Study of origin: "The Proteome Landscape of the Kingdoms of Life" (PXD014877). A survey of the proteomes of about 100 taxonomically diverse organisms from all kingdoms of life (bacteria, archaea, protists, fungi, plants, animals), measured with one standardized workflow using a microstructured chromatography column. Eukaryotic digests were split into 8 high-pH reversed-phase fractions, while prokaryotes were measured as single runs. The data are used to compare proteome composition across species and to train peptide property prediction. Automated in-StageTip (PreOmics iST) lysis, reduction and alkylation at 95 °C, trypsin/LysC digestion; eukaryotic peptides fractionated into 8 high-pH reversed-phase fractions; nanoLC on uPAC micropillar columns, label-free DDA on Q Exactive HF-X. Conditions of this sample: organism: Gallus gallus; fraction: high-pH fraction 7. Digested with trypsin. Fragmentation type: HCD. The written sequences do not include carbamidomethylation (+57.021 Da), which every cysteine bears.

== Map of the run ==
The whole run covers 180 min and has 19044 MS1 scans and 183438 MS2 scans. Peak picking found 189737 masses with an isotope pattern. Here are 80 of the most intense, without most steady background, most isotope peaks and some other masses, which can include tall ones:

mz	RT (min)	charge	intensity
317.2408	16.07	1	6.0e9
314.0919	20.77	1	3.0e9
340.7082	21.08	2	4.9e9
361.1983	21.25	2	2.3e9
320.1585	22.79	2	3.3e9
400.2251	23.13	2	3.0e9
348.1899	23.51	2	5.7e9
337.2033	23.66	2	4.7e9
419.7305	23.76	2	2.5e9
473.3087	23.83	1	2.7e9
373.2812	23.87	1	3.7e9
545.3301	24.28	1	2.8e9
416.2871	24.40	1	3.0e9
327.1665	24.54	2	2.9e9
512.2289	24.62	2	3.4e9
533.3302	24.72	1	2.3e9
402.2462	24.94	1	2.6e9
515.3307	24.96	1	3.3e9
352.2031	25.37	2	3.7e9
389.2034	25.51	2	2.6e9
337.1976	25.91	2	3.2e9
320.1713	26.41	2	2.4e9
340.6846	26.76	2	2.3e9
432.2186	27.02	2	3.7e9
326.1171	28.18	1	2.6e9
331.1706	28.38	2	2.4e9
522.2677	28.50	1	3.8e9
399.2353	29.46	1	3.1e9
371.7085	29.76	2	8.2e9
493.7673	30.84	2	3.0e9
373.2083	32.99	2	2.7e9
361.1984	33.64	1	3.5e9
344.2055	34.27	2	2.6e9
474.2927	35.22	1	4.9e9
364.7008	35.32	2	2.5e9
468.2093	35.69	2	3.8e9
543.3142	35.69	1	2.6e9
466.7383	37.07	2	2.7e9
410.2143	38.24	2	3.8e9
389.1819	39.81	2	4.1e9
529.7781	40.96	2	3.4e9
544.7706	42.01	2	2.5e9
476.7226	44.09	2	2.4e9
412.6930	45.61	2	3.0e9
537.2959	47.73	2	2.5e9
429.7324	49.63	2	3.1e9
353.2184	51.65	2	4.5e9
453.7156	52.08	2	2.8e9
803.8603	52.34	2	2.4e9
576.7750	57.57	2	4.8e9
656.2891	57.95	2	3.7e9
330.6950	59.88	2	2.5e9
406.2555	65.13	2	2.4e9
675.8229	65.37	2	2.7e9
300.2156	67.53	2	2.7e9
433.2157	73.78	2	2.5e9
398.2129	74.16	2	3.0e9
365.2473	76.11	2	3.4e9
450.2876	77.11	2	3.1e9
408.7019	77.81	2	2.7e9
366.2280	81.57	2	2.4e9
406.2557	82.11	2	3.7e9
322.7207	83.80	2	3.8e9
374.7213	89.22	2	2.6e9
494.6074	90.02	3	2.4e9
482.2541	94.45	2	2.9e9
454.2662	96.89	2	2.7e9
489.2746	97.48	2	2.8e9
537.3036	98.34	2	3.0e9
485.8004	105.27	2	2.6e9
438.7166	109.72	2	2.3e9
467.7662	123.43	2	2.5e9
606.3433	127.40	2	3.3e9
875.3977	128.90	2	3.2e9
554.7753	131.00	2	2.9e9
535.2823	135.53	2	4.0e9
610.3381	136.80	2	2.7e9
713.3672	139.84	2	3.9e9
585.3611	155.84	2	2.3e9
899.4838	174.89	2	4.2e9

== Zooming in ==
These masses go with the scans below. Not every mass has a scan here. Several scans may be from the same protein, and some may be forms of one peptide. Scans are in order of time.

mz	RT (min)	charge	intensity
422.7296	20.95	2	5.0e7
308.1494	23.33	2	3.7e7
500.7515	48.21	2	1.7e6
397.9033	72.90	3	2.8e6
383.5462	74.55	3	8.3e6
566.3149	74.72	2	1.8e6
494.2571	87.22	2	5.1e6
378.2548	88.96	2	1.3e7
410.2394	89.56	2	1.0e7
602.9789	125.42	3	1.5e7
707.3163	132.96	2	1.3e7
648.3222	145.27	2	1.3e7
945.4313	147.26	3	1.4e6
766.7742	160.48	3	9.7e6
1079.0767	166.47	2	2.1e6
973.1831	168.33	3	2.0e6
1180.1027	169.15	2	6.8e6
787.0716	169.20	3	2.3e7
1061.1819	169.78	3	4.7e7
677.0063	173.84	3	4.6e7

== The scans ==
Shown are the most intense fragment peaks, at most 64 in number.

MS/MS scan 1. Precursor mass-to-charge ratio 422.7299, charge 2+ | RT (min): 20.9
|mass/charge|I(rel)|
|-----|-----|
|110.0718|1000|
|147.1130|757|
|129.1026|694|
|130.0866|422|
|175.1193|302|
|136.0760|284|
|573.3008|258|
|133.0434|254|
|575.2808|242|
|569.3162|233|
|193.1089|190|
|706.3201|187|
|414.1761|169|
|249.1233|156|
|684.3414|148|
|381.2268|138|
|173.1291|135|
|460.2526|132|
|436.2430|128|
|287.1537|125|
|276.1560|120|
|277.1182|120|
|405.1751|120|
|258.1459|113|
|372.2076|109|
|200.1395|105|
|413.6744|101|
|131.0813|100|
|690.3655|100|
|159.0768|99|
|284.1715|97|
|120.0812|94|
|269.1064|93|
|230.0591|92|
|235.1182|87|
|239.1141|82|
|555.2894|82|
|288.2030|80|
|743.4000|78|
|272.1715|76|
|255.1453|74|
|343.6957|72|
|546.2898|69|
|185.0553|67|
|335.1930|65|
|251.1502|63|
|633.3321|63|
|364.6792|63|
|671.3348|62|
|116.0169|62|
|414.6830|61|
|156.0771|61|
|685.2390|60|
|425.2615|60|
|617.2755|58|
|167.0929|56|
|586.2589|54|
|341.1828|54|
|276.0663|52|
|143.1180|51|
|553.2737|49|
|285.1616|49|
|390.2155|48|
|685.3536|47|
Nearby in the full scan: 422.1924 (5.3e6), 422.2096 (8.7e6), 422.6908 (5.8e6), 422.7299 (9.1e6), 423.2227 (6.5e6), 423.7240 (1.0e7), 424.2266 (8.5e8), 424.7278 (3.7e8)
Possible sequences:
  TGIHTSTK (99%)
Peak annotations:
* 110.07 = immonium H
* 147.11 = y1
* 129.10 = y1-H2O
* 130.09 = y1-NH3
* 573.30 = y5
* 436.24 = y4
* 287.15 = y5²⁺
* 372.21 = y7²⁺
* 131.08 = a2
* 159.08 = b2
* 555.29 = y5-H2O
* 743.40 = y7
* 343.70 = y6²⁺
* 335.19 = y3

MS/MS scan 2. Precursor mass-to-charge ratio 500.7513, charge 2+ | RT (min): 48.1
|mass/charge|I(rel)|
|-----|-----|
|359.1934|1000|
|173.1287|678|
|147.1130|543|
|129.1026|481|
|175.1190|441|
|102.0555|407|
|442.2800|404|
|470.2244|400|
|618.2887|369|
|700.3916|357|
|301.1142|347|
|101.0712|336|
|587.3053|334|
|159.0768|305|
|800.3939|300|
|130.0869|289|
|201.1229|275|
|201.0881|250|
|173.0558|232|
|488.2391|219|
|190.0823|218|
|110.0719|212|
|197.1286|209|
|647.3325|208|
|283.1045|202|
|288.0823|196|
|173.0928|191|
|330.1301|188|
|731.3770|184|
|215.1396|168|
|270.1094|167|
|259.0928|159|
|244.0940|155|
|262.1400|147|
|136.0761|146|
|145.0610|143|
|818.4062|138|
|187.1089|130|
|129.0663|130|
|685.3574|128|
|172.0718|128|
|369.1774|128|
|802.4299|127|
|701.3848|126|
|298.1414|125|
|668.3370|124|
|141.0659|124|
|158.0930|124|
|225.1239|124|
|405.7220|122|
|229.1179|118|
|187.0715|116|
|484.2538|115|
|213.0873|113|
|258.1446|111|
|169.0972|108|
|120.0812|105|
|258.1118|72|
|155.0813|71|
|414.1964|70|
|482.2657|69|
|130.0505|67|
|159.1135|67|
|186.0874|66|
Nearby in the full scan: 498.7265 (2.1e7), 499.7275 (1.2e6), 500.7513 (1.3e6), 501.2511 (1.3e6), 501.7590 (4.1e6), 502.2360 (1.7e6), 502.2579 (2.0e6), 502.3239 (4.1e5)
Possible sequences:
  N[Deamidated]GQLVEPDK (98%)
Peak annotations:
* 359.19 = y3
* 147.11 = y1
* 129.10 = y1-H2O
* 102.06 = immonium E
* 470.22 = y4-H2O
* 700.39 = y6
* 301.11 = b3
* 101.07 = immonium Q
* 587.31 = y5
* 130.09 = y1-NH3
* 173.06 = b2
* 488.24 = y4
* 283.10 = b3-H2O
* 262.14 = y2
* 145.06 = a2
* 405.72 = y7-H2O²⁺
* 414.20 = b4

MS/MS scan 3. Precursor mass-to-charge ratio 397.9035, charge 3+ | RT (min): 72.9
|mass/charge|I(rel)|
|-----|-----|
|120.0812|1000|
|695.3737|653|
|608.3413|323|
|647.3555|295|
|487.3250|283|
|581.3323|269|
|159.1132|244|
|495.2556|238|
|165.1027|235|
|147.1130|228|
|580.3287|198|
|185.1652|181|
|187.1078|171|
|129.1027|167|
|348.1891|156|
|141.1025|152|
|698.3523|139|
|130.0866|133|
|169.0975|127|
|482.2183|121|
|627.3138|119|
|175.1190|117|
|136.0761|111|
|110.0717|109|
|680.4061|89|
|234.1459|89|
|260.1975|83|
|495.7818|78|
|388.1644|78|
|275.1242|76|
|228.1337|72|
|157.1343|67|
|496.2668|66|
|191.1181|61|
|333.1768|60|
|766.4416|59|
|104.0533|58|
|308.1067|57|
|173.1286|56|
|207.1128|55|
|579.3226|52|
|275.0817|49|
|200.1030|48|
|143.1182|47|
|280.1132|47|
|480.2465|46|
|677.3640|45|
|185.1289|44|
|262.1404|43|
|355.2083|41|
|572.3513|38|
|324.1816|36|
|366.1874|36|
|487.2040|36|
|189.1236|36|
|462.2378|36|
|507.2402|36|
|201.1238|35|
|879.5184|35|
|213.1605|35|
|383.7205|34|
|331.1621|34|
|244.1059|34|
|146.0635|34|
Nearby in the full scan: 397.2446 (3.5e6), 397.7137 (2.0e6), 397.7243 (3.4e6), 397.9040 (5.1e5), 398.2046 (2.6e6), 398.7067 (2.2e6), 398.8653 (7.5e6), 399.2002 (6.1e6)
Possible sequences:
  LAQLGHQVGLR (90%)
Peak annotations:
* 175.12 = y1
* 110.07 = immonium H
* 495.78 = y9-NH3²⁺
* 157.13 = a2
* 766.44 = y7
* 185.13 = b2
* 355.21 = y6²⁺
* 572.35 = y5
* 879.52 = y8
* 383.72 = y7²⁺

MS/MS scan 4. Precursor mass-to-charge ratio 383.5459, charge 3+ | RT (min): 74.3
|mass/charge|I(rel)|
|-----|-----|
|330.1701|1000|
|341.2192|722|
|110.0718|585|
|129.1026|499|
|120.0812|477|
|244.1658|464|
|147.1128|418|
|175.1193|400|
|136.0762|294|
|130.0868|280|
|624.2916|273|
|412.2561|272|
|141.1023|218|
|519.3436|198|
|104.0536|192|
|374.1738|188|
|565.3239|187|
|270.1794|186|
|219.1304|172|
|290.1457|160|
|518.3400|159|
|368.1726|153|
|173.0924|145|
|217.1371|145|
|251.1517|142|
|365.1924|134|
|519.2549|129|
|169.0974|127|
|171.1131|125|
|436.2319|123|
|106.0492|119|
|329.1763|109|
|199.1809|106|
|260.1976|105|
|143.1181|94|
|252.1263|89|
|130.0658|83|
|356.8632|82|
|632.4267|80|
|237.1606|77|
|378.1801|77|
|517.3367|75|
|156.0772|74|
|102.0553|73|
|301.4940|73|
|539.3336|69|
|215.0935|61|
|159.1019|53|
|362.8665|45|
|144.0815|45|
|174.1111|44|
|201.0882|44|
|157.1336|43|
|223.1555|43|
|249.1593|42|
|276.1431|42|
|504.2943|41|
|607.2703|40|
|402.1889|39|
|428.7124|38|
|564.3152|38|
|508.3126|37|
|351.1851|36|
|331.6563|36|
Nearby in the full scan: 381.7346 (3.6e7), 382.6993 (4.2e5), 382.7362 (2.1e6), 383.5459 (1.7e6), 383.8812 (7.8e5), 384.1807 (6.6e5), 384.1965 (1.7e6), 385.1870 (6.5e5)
Possible sequences:
  NLHAMGIAPPK (99%)
Peak annotations:
* 341.22 = y3
* 110.07 = immonium H
* 129.10 = y1-H2O
* 244.17 = y2
* 147.11 = y1
* 130.09 = y1-NH3
* 624.29 = b6
* 412.26 = y4
* 104.05 = immonium M
* 365.19 = b3
* 171.11 = y3²⁺
* 436.23 = b4
* 607.27 = b6-NH3
* 508.31 = y5-NH3

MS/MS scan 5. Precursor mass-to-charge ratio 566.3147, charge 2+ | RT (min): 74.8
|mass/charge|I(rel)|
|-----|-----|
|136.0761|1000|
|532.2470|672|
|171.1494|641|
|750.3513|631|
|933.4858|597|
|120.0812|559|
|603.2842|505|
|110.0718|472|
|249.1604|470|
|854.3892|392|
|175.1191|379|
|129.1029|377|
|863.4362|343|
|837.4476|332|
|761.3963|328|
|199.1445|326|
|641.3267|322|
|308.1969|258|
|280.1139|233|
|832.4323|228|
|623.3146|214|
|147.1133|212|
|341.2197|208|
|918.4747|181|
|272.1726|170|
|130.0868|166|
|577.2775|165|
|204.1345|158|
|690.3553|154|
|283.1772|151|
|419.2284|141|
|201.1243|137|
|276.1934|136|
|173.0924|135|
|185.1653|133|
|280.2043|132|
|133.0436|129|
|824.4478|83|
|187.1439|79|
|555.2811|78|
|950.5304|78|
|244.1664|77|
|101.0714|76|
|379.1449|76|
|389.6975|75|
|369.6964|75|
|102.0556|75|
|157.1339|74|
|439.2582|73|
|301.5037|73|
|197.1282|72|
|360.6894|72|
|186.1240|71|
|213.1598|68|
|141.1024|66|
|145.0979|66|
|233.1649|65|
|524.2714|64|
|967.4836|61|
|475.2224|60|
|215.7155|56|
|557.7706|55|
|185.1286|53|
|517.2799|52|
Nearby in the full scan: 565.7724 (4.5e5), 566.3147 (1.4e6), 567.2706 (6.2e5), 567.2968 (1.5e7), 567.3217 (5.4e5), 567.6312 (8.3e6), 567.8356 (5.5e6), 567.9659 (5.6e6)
Possible sequences:
  VVTAALNCVGK (99%)
Peak annotations:
* 171.15 = a2
* 933.49 = y9
* 129.10 = y1-H2O
* 761.40 = y7
* 199.14 = b2
* 832.43 = y8
* 147.11 = y1
* 130.09 = y1-NH3
* 577.28 = y5
* 204.13 = y2
* 690.36 = y6
* 133.04 = immonium C(cam)
* 186.12 = y2-H2O

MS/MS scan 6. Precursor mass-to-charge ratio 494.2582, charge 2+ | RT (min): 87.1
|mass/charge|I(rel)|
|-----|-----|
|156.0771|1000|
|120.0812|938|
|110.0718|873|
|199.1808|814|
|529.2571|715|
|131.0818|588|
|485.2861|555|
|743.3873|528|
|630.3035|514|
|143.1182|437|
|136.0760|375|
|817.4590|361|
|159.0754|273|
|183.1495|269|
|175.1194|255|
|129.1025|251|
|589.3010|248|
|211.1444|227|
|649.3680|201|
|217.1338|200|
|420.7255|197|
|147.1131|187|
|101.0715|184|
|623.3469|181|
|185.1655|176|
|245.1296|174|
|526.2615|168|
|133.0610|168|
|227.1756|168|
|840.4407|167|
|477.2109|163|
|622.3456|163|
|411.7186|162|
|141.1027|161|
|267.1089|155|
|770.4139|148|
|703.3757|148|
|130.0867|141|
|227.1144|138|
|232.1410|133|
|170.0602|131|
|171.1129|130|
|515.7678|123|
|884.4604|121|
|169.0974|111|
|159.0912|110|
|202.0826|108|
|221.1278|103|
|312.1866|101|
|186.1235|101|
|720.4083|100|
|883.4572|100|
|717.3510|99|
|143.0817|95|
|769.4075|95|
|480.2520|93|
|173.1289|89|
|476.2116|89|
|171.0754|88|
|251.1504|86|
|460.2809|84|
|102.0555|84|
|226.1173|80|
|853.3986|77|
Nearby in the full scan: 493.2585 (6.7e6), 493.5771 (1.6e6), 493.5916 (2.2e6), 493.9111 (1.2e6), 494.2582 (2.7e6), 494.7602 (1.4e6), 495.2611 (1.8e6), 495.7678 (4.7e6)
Possible sequences:
  FPLTPCPR (99%)
Peak annotations:
* 120.08 = immonium F
* 529.26 = y4
* 743.39 = y6
* 630.30 = y5
* 175.12 = y1
* 217.13 = a2
* 420.73 = y7²⁺
* 245.13 = b2
* 840.44 = y7
* 411.72 = y7-H2O²⁺

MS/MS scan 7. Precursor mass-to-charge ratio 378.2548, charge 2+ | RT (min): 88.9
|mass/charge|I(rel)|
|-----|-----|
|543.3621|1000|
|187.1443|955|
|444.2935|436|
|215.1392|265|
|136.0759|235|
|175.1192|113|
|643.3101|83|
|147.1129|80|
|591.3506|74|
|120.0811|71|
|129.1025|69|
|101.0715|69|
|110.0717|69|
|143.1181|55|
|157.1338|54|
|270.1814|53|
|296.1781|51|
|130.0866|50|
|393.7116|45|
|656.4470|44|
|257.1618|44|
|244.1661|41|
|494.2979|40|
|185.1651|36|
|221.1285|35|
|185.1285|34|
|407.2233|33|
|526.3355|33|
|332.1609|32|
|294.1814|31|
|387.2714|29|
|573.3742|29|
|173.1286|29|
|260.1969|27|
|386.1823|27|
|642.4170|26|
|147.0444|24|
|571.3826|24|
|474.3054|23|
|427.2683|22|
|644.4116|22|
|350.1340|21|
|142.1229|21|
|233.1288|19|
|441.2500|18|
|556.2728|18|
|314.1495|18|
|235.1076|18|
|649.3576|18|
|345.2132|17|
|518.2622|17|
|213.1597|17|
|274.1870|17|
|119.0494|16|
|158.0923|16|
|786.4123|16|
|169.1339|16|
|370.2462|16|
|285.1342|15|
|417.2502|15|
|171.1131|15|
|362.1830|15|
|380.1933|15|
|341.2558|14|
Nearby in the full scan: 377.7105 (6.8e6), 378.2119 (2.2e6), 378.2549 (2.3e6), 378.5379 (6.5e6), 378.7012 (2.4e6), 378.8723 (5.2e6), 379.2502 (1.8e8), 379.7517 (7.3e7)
Possible sequences:
  LATPLLK (35%)
  LALITPK (20%)
Another sequence also explains some of the peaks.
Peak annotations, assuming the first:
* 147.11 = y1
* 129.10 = y1-H2O
* 157.13 = a2
* 130.09 = y1-NH3
* 185.13 = b2
* 260.20 = y2
* 642.42 = y6
* 571.38 = y5

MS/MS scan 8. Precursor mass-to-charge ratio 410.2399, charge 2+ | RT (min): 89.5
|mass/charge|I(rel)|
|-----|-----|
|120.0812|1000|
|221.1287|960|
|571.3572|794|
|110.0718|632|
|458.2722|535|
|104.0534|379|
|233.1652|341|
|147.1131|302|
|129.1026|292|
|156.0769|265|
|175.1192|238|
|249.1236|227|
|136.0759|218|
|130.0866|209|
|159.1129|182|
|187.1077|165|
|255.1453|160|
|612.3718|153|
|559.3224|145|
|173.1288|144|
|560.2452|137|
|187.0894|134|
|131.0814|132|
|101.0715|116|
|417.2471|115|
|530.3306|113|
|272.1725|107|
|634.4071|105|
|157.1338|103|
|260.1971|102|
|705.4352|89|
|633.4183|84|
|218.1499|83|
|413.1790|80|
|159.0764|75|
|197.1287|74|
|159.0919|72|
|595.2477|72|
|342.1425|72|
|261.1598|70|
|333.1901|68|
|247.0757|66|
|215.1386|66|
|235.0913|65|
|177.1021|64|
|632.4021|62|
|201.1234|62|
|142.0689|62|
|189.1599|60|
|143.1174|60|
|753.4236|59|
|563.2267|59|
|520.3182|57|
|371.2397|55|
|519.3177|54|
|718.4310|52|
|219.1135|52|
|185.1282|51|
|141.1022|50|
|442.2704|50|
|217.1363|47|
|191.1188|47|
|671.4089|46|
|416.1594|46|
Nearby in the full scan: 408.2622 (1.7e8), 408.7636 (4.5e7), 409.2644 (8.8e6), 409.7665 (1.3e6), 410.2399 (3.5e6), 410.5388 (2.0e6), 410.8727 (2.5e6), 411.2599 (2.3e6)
Possible sequences:
  TFISVPR (35%)
  TFLSVPR (35%)
  TFIVSPR (25%)
Peak annotations, assuming the first:
* 120.08 = immonium F
* 221.13 = a2
* 571.36 = y5
* 458.27 = y4
* 175.12 = y1
* 249.12 = b2
* 255.15 = y2-NH3
* 272.17 = y2
* 371.24 = y3
* 718.43 = y6

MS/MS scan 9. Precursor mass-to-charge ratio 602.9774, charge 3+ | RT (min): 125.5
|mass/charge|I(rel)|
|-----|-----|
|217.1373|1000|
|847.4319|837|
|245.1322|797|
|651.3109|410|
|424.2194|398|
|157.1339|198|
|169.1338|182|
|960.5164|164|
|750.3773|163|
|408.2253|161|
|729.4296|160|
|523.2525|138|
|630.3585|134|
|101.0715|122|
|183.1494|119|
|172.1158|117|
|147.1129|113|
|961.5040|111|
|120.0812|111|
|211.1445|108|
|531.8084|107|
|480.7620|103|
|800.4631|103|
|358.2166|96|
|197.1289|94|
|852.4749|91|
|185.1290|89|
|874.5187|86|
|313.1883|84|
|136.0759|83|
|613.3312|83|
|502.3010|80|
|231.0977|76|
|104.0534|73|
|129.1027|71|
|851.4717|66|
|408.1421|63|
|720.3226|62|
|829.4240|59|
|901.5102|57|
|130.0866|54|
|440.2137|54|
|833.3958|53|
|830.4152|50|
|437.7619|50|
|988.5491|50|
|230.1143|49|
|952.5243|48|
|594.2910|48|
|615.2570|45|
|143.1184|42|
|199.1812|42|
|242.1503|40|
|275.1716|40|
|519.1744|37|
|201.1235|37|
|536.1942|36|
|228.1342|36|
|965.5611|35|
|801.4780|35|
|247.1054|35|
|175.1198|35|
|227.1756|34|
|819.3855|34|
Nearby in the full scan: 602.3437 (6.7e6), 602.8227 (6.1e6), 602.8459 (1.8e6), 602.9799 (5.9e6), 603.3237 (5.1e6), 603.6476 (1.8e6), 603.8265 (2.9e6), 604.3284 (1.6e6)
Possible sequences:
  ALQYEDVSTAVQNLQK (99%)
Peak annotations:
* 157.13 = a2
* 729.43 = y6
* 630.36 = y5
* 101.07 = immonium Q
* 147.11 = y1
* 800.46 = y7
* 185.13 = b2
* 313.19 = b3
* 136.08 = immonium Y
* 613.33 = y5-NH3
* 502.30 = y4
* 129.10 = y1-H2O
* 720.32 = b6
* 901.51 = y8
* 130.09 = y1-NH3
* 988.55 = y9
* 275.17 = y2
* 819.39 = b7

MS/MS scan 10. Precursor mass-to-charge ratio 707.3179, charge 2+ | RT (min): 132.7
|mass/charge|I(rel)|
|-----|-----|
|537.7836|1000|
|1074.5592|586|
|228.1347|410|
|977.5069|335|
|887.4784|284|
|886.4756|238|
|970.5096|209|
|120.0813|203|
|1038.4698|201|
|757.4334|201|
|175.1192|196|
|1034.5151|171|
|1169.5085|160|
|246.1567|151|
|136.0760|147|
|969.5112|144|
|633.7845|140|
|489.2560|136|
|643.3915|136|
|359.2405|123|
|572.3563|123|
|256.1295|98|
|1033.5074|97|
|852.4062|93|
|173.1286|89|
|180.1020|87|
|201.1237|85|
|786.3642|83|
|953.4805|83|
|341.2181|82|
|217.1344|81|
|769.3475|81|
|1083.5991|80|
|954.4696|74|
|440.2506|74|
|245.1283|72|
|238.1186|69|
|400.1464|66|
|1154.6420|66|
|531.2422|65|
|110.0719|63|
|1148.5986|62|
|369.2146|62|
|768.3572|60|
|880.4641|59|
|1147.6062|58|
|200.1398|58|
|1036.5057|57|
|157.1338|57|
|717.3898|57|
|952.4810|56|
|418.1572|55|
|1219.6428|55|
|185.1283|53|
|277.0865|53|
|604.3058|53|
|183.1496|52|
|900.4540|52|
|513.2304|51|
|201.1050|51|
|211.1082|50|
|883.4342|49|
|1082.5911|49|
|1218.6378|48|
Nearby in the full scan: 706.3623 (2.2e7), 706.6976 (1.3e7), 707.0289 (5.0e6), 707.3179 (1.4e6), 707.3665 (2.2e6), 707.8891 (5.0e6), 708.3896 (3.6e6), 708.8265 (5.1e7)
Possible sequences:
  FPMGEFQLCER (90%)
Peak annotations:
* 120.08 = immonium F
* 1038.47 = y8
* 175.12 = y1
* 1169.51 = y9
* 633.78 = y10²⁺
* 852.41 = y6
* 217.13 = a2
* 245.13 = b2

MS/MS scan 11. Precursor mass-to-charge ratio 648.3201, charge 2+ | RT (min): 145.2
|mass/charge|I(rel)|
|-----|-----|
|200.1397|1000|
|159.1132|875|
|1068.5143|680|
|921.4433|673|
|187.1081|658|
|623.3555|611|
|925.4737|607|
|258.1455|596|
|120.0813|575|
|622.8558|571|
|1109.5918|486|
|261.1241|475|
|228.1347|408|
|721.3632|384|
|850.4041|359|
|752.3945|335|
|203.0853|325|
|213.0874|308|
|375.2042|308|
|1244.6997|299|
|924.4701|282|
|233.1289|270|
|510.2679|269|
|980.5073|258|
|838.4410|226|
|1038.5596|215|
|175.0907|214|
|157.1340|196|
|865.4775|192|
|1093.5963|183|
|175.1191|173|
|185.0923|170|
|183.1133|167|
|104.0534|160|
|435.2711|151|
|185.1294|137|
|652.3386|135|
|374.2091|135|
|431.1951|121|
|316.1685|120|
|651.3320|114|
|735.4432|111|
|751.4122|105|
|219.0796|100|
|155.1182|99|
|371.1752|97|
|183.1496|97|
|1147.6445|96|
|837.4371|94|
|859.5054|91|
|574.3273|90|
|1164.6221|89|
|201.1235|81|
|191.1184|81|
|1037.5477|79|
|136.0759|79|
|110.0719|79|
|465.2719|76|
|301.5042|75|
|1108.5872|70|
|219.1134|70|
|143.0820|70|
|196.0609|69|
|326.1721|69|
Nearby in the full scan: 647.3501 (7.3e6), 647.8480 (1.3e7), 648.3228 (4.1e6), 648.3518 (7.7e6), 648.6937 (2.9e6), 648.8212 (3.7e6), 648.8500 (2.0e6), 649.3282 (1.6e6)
Possible sequences:
  NLFAEGNDLFR (99%)
Peak annotations:
* 200.14 = a2
* 1068.51 = y9
* 921.44 = y8
* 120.08 = immonium F
* 228.13 = b2
* 721.36 = y6
* 850.40 = y7
* 375.20 = b3
* 175.12 = y1
* 435.27 = y3

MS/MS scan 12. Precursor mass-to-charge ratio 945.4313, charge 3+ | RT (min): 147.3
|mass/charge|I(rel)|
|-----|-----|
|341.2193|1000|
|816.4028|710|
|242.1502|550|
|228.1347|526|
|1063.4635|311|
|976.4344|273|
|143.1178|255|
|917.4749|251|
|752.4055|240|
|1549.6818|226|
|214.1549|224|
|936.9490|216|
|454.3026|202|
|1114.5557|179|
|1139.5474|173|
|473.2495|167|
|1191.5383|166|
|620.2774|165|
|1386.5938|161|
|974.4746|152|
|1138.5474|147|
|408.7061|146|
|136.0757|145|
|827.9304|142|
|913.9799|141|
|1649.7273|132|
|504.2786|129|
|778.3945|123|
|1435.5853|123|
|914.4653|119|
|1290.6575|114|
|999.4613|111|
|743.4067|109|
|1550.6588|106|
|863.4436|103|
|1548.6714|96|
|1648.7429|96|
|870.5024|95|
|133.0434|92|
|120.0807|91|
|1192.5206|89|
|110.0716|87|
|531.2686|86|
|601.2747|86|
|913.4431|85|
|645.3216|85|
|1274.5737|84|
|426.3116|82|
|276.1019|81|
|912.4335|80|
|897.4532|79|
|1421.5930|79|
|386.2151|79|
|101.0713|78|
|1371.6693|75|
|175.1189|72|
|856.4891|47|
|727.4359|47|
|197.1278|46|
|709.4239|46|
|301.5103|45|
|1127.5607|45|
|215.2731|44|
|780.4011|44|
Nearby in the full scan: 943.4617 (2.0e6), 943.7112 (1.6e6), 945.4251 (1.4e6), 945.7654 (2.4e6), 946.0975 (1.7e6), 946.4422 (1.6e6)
Possible sequences:
  INLIYGTISDYCTEQSCPVM[Oxidation]SGGPR (99%)
Peak annotations:
* 341.22 = b3
* 816.40 = y8
* 228.13 = b2
* 1063.46 = y10
* 976.43 = y9
* 752.41 = y8-CH4SO
* 454.30 = b4
* 473.25 = y5
* 620.28 = y6
* 408.71 = y8²⁺
* 136.08 = immonium Y
* 504.28 = int NLIY
* 999.46 = y10-CH4SO
* 870.50 = b8-H2O
* 133.04 = immonium C(cam)
* 913.44 = y9-CH4SO 13C
* 912.43 = y9-CH4SO
* 386.22 = y4
* 101.07 = immonium Q
* 175.12 = y1
* 197.13 = int PV

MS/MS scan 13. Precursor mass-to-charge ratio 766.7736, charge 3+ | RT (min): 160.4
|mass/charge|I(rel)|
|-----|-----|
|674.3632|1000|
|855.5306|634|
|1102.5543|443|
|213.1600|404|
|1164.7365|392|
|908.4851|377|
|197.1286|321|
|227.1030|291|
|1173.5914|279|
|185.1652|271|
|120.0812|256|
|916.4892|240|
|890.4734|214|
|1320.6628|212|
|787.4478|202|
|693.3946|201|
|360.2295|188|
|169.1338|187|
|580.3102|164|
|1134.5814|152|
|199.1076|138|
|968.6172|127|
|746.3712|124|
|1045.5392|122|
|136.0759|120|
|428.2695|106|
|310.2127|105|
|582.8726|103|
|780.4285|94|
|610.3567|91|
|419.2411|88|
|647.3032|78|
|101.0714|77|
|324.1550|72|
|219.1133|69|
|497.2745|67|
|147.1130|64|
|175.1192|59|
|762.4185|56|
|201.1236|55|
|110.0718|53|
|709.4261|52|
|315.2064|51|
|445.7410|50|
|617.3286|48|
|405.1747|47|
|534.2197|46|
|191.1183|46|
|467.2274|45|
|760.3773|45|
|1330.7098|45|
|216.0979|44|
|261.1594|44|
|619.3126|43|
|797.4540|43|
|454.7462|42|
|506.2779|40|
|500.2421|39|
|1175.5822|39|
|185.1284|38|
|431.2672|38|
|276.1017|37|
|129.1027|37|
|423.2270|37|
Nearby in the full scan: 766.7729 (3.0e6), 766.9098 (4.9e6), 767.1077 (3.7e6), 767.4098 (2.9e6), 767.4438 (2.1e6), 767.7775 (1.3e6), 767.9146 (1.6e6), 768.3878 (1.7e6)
Possible sequences:
  VTEHLLSQPEPVIPNTALLVK (99%)
Peak annotations:
* 855.53 = y8
* 1164.74 = y11
* 908.49 = b8
* 890.47 = b8-H2O
* 693.39 = b6
* 580.31 = b5
* 1134.58 = b10
* 968.62 = y9
* 428.27 = y8²⁺
* 310.21 = int PVI
* 582.87 = y11²⁺
* 780.43 = b7
* 610.36 = int PNTALL
* 101.07 = immonium Q
* 324.16 = int PEP
* 497.27 = int PNTAL
* 147.11 = y1
* 762.42 = b7-H2O
* 201.12 = b2
* 110.07 = immonium H
* 445.74 = b8-H2O²⁺
* 467.23 = b4
* 1330.71 = b12
* 454.75 = b8²⁺
* 129.10 = y1-H2O
* 423.23 = int PEPV
Likely also present: VLFAGEEIPASPFR [z=2] - y1 175.12, b2 213.16, b3 360.23, y3 419.24, b4 431.27, b6 617.33, y6 674.36, b7 746.37, y7 787.45, y8 916.49, y9 1045.54, y10 1102.55, y11 1173.59, y12 1320.66

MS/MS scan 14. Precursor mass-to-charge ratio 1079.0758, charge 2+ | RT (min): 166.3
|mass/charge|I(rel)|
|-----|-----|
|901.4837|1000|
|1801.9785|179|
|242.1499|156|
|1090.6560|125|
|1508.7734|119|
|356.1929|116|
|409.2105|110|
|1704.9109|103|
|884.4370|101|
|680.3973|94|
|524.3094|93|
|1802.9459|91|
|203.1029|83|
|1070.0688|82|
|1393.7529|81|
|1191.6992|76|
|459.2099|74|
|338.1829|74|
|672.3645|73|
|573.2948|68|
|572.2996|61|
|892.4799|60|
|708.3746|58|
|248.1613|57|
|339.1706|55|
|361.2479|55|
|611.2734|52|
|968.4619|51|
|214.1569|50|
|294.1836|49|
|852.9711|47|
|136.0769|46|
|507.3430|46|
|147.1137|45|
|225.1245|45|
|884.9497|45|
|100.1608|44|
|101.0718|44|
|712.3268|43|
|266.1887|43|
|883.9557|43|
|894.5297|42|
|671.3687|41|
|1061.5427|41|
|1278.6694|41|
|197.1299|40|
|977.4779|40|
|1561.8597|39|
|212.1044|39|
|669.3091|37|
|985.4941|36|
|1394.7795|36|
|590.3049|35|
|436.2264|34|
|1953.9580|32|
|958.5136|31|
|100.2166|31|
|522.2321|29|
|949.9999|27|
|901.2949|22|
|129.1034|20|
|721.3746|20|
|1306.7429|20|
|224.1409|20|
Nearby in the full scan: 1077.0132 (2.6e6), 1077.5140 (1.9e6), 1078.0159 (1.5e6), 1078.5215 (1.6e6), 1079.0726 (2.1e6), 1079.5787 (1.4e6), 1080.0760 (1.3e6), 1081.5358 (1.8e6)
Possible sequences:
  QLNPPVDSDTPVTLGVYLTK (99%)
Peak annotations:
* 901.48 = y17²⁺
* 1801.98 = y17
* 242.15 = b2
* 1090.66 = y10
* 1508.77 = y14
* 356.19 = b3
* 409.21 = int PPVD
* 1704.91 = y16
* 680.40 = y6
* 524.31 = y4
* 1070.07 = precursor-H2O²⁺
* 1393.75 = y13
* 1191.70 = y11
* 338.18 = b3-H2O
* 892.48 = y17-H2O²⁺
* 248.16 = y2
* 339.17 = b3-NH3
* 361.25 = y3
* 611.27 = int PPVDSD
* 214.16 = a2
* 294.18 = int PPV
* 852.97 = y16²⁺
* 136.08 = immonium Y
* 147.11 = y1
* 225.12 = b2-NH3
* 101.07 = a1
* 894.53 = y8
* 197.13 = int PV
* 212.10 = int NP
* 436.23 = b4-NH3
* 958.51 = y18²⁺
* 950.00 = y18-NH3²⁺
* 129.10 = y1-H2O
* 1306.74 = y12
* 224.14 = b2-H2O

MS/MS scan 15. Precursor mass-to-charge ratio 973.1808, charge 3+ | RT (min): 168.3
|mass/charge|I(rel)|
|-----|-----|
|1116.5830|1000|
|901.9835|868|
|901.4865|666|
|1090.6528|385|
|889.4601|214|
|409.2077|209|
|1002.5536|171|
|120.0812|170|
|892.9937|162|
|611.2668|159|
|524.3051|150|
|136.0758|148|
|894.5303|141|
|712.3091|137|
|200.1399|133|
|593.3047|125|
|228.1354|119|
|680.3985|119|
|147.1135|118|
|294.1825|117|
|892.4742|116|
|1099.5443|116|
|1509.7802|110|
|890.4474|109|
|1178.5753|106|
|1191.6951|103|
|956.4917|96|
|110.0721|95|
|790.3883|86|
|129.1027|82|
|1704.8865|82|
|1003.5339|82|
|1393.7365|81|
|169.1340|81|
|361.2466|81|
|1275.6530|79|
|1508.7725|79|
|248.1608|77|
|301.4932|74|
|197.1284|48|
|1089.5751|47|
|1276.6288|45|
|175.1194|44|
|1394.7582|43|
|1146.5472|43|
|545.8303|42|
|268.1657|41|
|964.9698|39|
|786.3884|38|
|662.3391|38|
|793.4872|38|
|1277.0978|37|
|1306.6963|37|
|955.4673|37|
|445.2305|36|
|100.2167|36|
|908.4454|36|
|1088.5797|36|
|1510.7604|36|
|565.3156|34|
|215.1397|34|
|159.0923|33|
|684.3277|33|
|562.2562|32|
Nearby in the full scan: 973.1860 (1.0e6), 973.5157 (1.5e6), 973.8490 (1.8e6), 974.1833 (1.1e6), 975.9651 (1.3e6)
Against scan 14, the neutral mass is about 760.38 Da heavier. The peaks in common include that scan's y6, y8, y10, y11, y13, y14, y16 and y17²⁺. Moved by the same mass: scan 14's b2 to 1002.55 (b9 here), b3 to 1116.58 (b10 here).
Possible sequences:
  NLVEHPAQLNPPVDSDTPVTLGVYLTK (99%)
Peak annotations:
* 1116.58 = b10
* 901.98 = y17²⁺ 13C
* 901.49 = y17²⁺
* 1090.65 = y10
* 889.46 = b8
* 409.21 = int PPVD
* 1002.55 = b9
* 611.27 = int PPVDSD
* 524.31 = y4
* 136.08 = immonium Y
* 894.53 = y8
* 200.14 = a2
* 593.30 = b5
* 228.14 = b2
* 680.40 = y6
* 147.11 = y1
* 294.18 = int PPV
* 892.47 = y17-H2O²⁺
* 1099.54 = b10-NH3
* 1509.78 = y14 13C
* 1191.70 = y11
* 110.07 = immonium H
* 129.10 = y1-H2O
* 1704.89 = y16
* 1393.74 = y13
* 169.13 = int PV-CO
* 361.25 = y3
* 1508.77 = y14
* 248.16 = y2
* 197.13 = int PV
* 1089.58 = a10 13C
* 545.83 = y10²⁺
* 793.49 = y7
* 445.23 = b8²⁺
* 1088.58 = a10
* 215.14 = int TL

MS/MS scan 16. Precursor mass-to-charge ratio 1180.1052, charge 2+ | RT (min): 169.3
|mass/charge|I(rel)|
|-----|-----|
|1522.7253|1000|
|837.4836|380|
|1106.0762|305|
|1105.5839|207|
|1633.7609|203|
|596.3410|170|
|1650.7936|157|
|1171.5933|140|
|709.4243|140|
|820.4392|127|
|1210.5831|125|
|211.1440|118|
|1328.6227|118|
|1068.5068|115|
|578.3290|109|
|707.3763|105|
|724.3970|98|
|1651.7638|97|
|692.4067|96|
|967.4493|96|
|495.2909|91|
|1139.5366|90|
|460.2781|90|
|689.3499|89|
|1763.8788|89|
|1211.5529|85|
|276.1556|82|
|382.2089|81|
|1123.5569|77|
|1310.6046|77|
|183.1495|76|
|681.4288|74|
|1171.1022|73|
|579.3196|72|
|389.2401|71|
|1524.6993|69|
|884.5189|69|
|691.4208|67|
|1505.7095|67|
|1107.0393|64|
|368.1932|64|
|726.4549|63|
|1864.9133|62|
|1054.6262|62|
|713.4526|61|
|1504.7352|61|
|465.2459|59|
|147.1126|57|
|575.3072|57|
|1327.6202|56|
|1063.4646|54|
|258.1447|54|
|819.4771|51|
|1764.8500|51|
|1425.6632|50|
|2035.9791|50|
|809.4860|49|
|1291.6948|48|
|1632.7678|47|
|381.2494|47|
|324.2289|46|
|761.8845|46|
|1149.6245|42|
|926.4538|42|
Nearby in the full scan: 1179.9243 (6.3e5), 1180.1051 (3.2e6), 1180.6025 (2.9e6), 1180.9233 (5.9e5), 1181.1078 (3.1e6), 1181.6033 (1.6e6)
Possible sequences:
  LPIGNTIQPSQAATFMNDAIEK (99%)
Peak annotations:
* 1522.73 = y14
* 837.48 = b8
* 1633.76 = y15-NH3
* 596.34 = b6
* 1650.79 = y15
* 1171.59 = precursor-NH3²⁺
* 709.42 = b7
* 1210.58 = y11
* 211.14 = b2
* 1068.51 = y9
* 578.33 = b6-H2O
* 692.41 = b7-NH3
* 967.45 = y8
* 495.29 = b5
* 1139.54 = y10
* 460.28 = y4
* 689.35 = y6
* 1763.88 = y16
* 276.16 = y2
* 382.21 = int PIGN
* 1123.56 = y21²⁺
* 183.15 = a2
* 681.43 = a7
* 1171.10 = precursor-H2O²⁺
* 579.32 = b6-NH3
* 389.24 = y3
* 691.42 = b7-H2O
* 1505.71 = y14-NH3
* 1864.91 = y17
* 1504.74 = y14-H2O
* 147.11 = y1
* 575.31 = y5
* 258.14 = y2-H2O
* 819.48 = b8-H2O
* 1425.66 = y13
* 2035.98 = y19
* 809.49 = a8
* 1291.69 = b13
* 1632.77 = y15-H2O
* 381.25 = b4
* 324.23 = b3
* 1149.62 = b11

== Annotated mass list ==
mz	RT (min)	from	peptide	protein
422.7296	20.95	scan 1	TGIHTSTK	PRPF3
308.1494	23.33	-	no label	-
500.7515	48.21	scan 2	N[Deamidated]GQLVEPDK	Zinc finger CCCH-type containing 7B (A0A8V0YJ04)
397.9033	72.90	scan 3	LAQLGHQVGLR	TRAPPC5
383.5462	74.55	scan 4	NLHAMGIAPPK	PRPF3
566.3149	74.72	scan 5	VVTAALNCVGK	PRPF3
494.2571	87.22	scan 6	FPLTPCPR	ACP2
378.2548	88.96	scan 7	LATPLLK (only a guess)	-
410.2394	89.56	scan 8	TFISVPR (only a guess)	TRAPPC5, if the peptide is right
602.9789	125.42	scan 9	ALQYEDVSTAVQNLQK	VTA1
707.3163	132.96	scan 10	FPMGEFQLCER	Zinc finger CCCH-type containing 7B (A0A8V0YJ04)
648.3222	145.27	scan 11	NLFAEGNDLFR	Zinc finger CCCH-type containing 7B (A0A8V0YJ04)
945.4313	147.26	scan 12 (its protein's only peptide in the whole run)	INLIYGTISDYCTEQSCPVM[Oxidation]SGGPR	MOB3A (rests on one peptide)
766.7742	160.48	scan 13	VTEHLLSQPEPVIPNTALLVK	Zinc finger CCCH-type containing 7B (A0A8V0YJ04)
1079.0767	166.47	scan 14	QLNPPVDSDTPVTLGVYLTK	PRPF3
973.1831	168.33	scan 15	NLVEHPAQLNPPVDSDTPVTLGVYLTK	PRPF3
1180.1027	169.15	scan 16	LPIGNTIQPSQAATFMNDAIEK	a variant or close relative of PRPF3
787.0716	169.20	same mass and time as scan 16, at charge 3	LPIGNTIQPSQAATFMNDAIEK	a variant or close relative of PRPF3
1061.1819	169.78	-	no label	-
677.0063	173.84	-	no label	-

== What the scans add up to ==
- Scans 1, 4, 5, 14, 15 and 16: 6 peptides of U4/U6 small nuclear ribonucleoprotein Prp3 (PRPF3, Q5ZJ85) or of its close relatives.
- Scans 2, 10, 11 and 13: 4 peptides of Zinc finger CCCH-type containing 7B (A0A8V0YJ04). These scans cover residues 38-48, 464-484, 775-783 and 956-966 of its 1029 residues.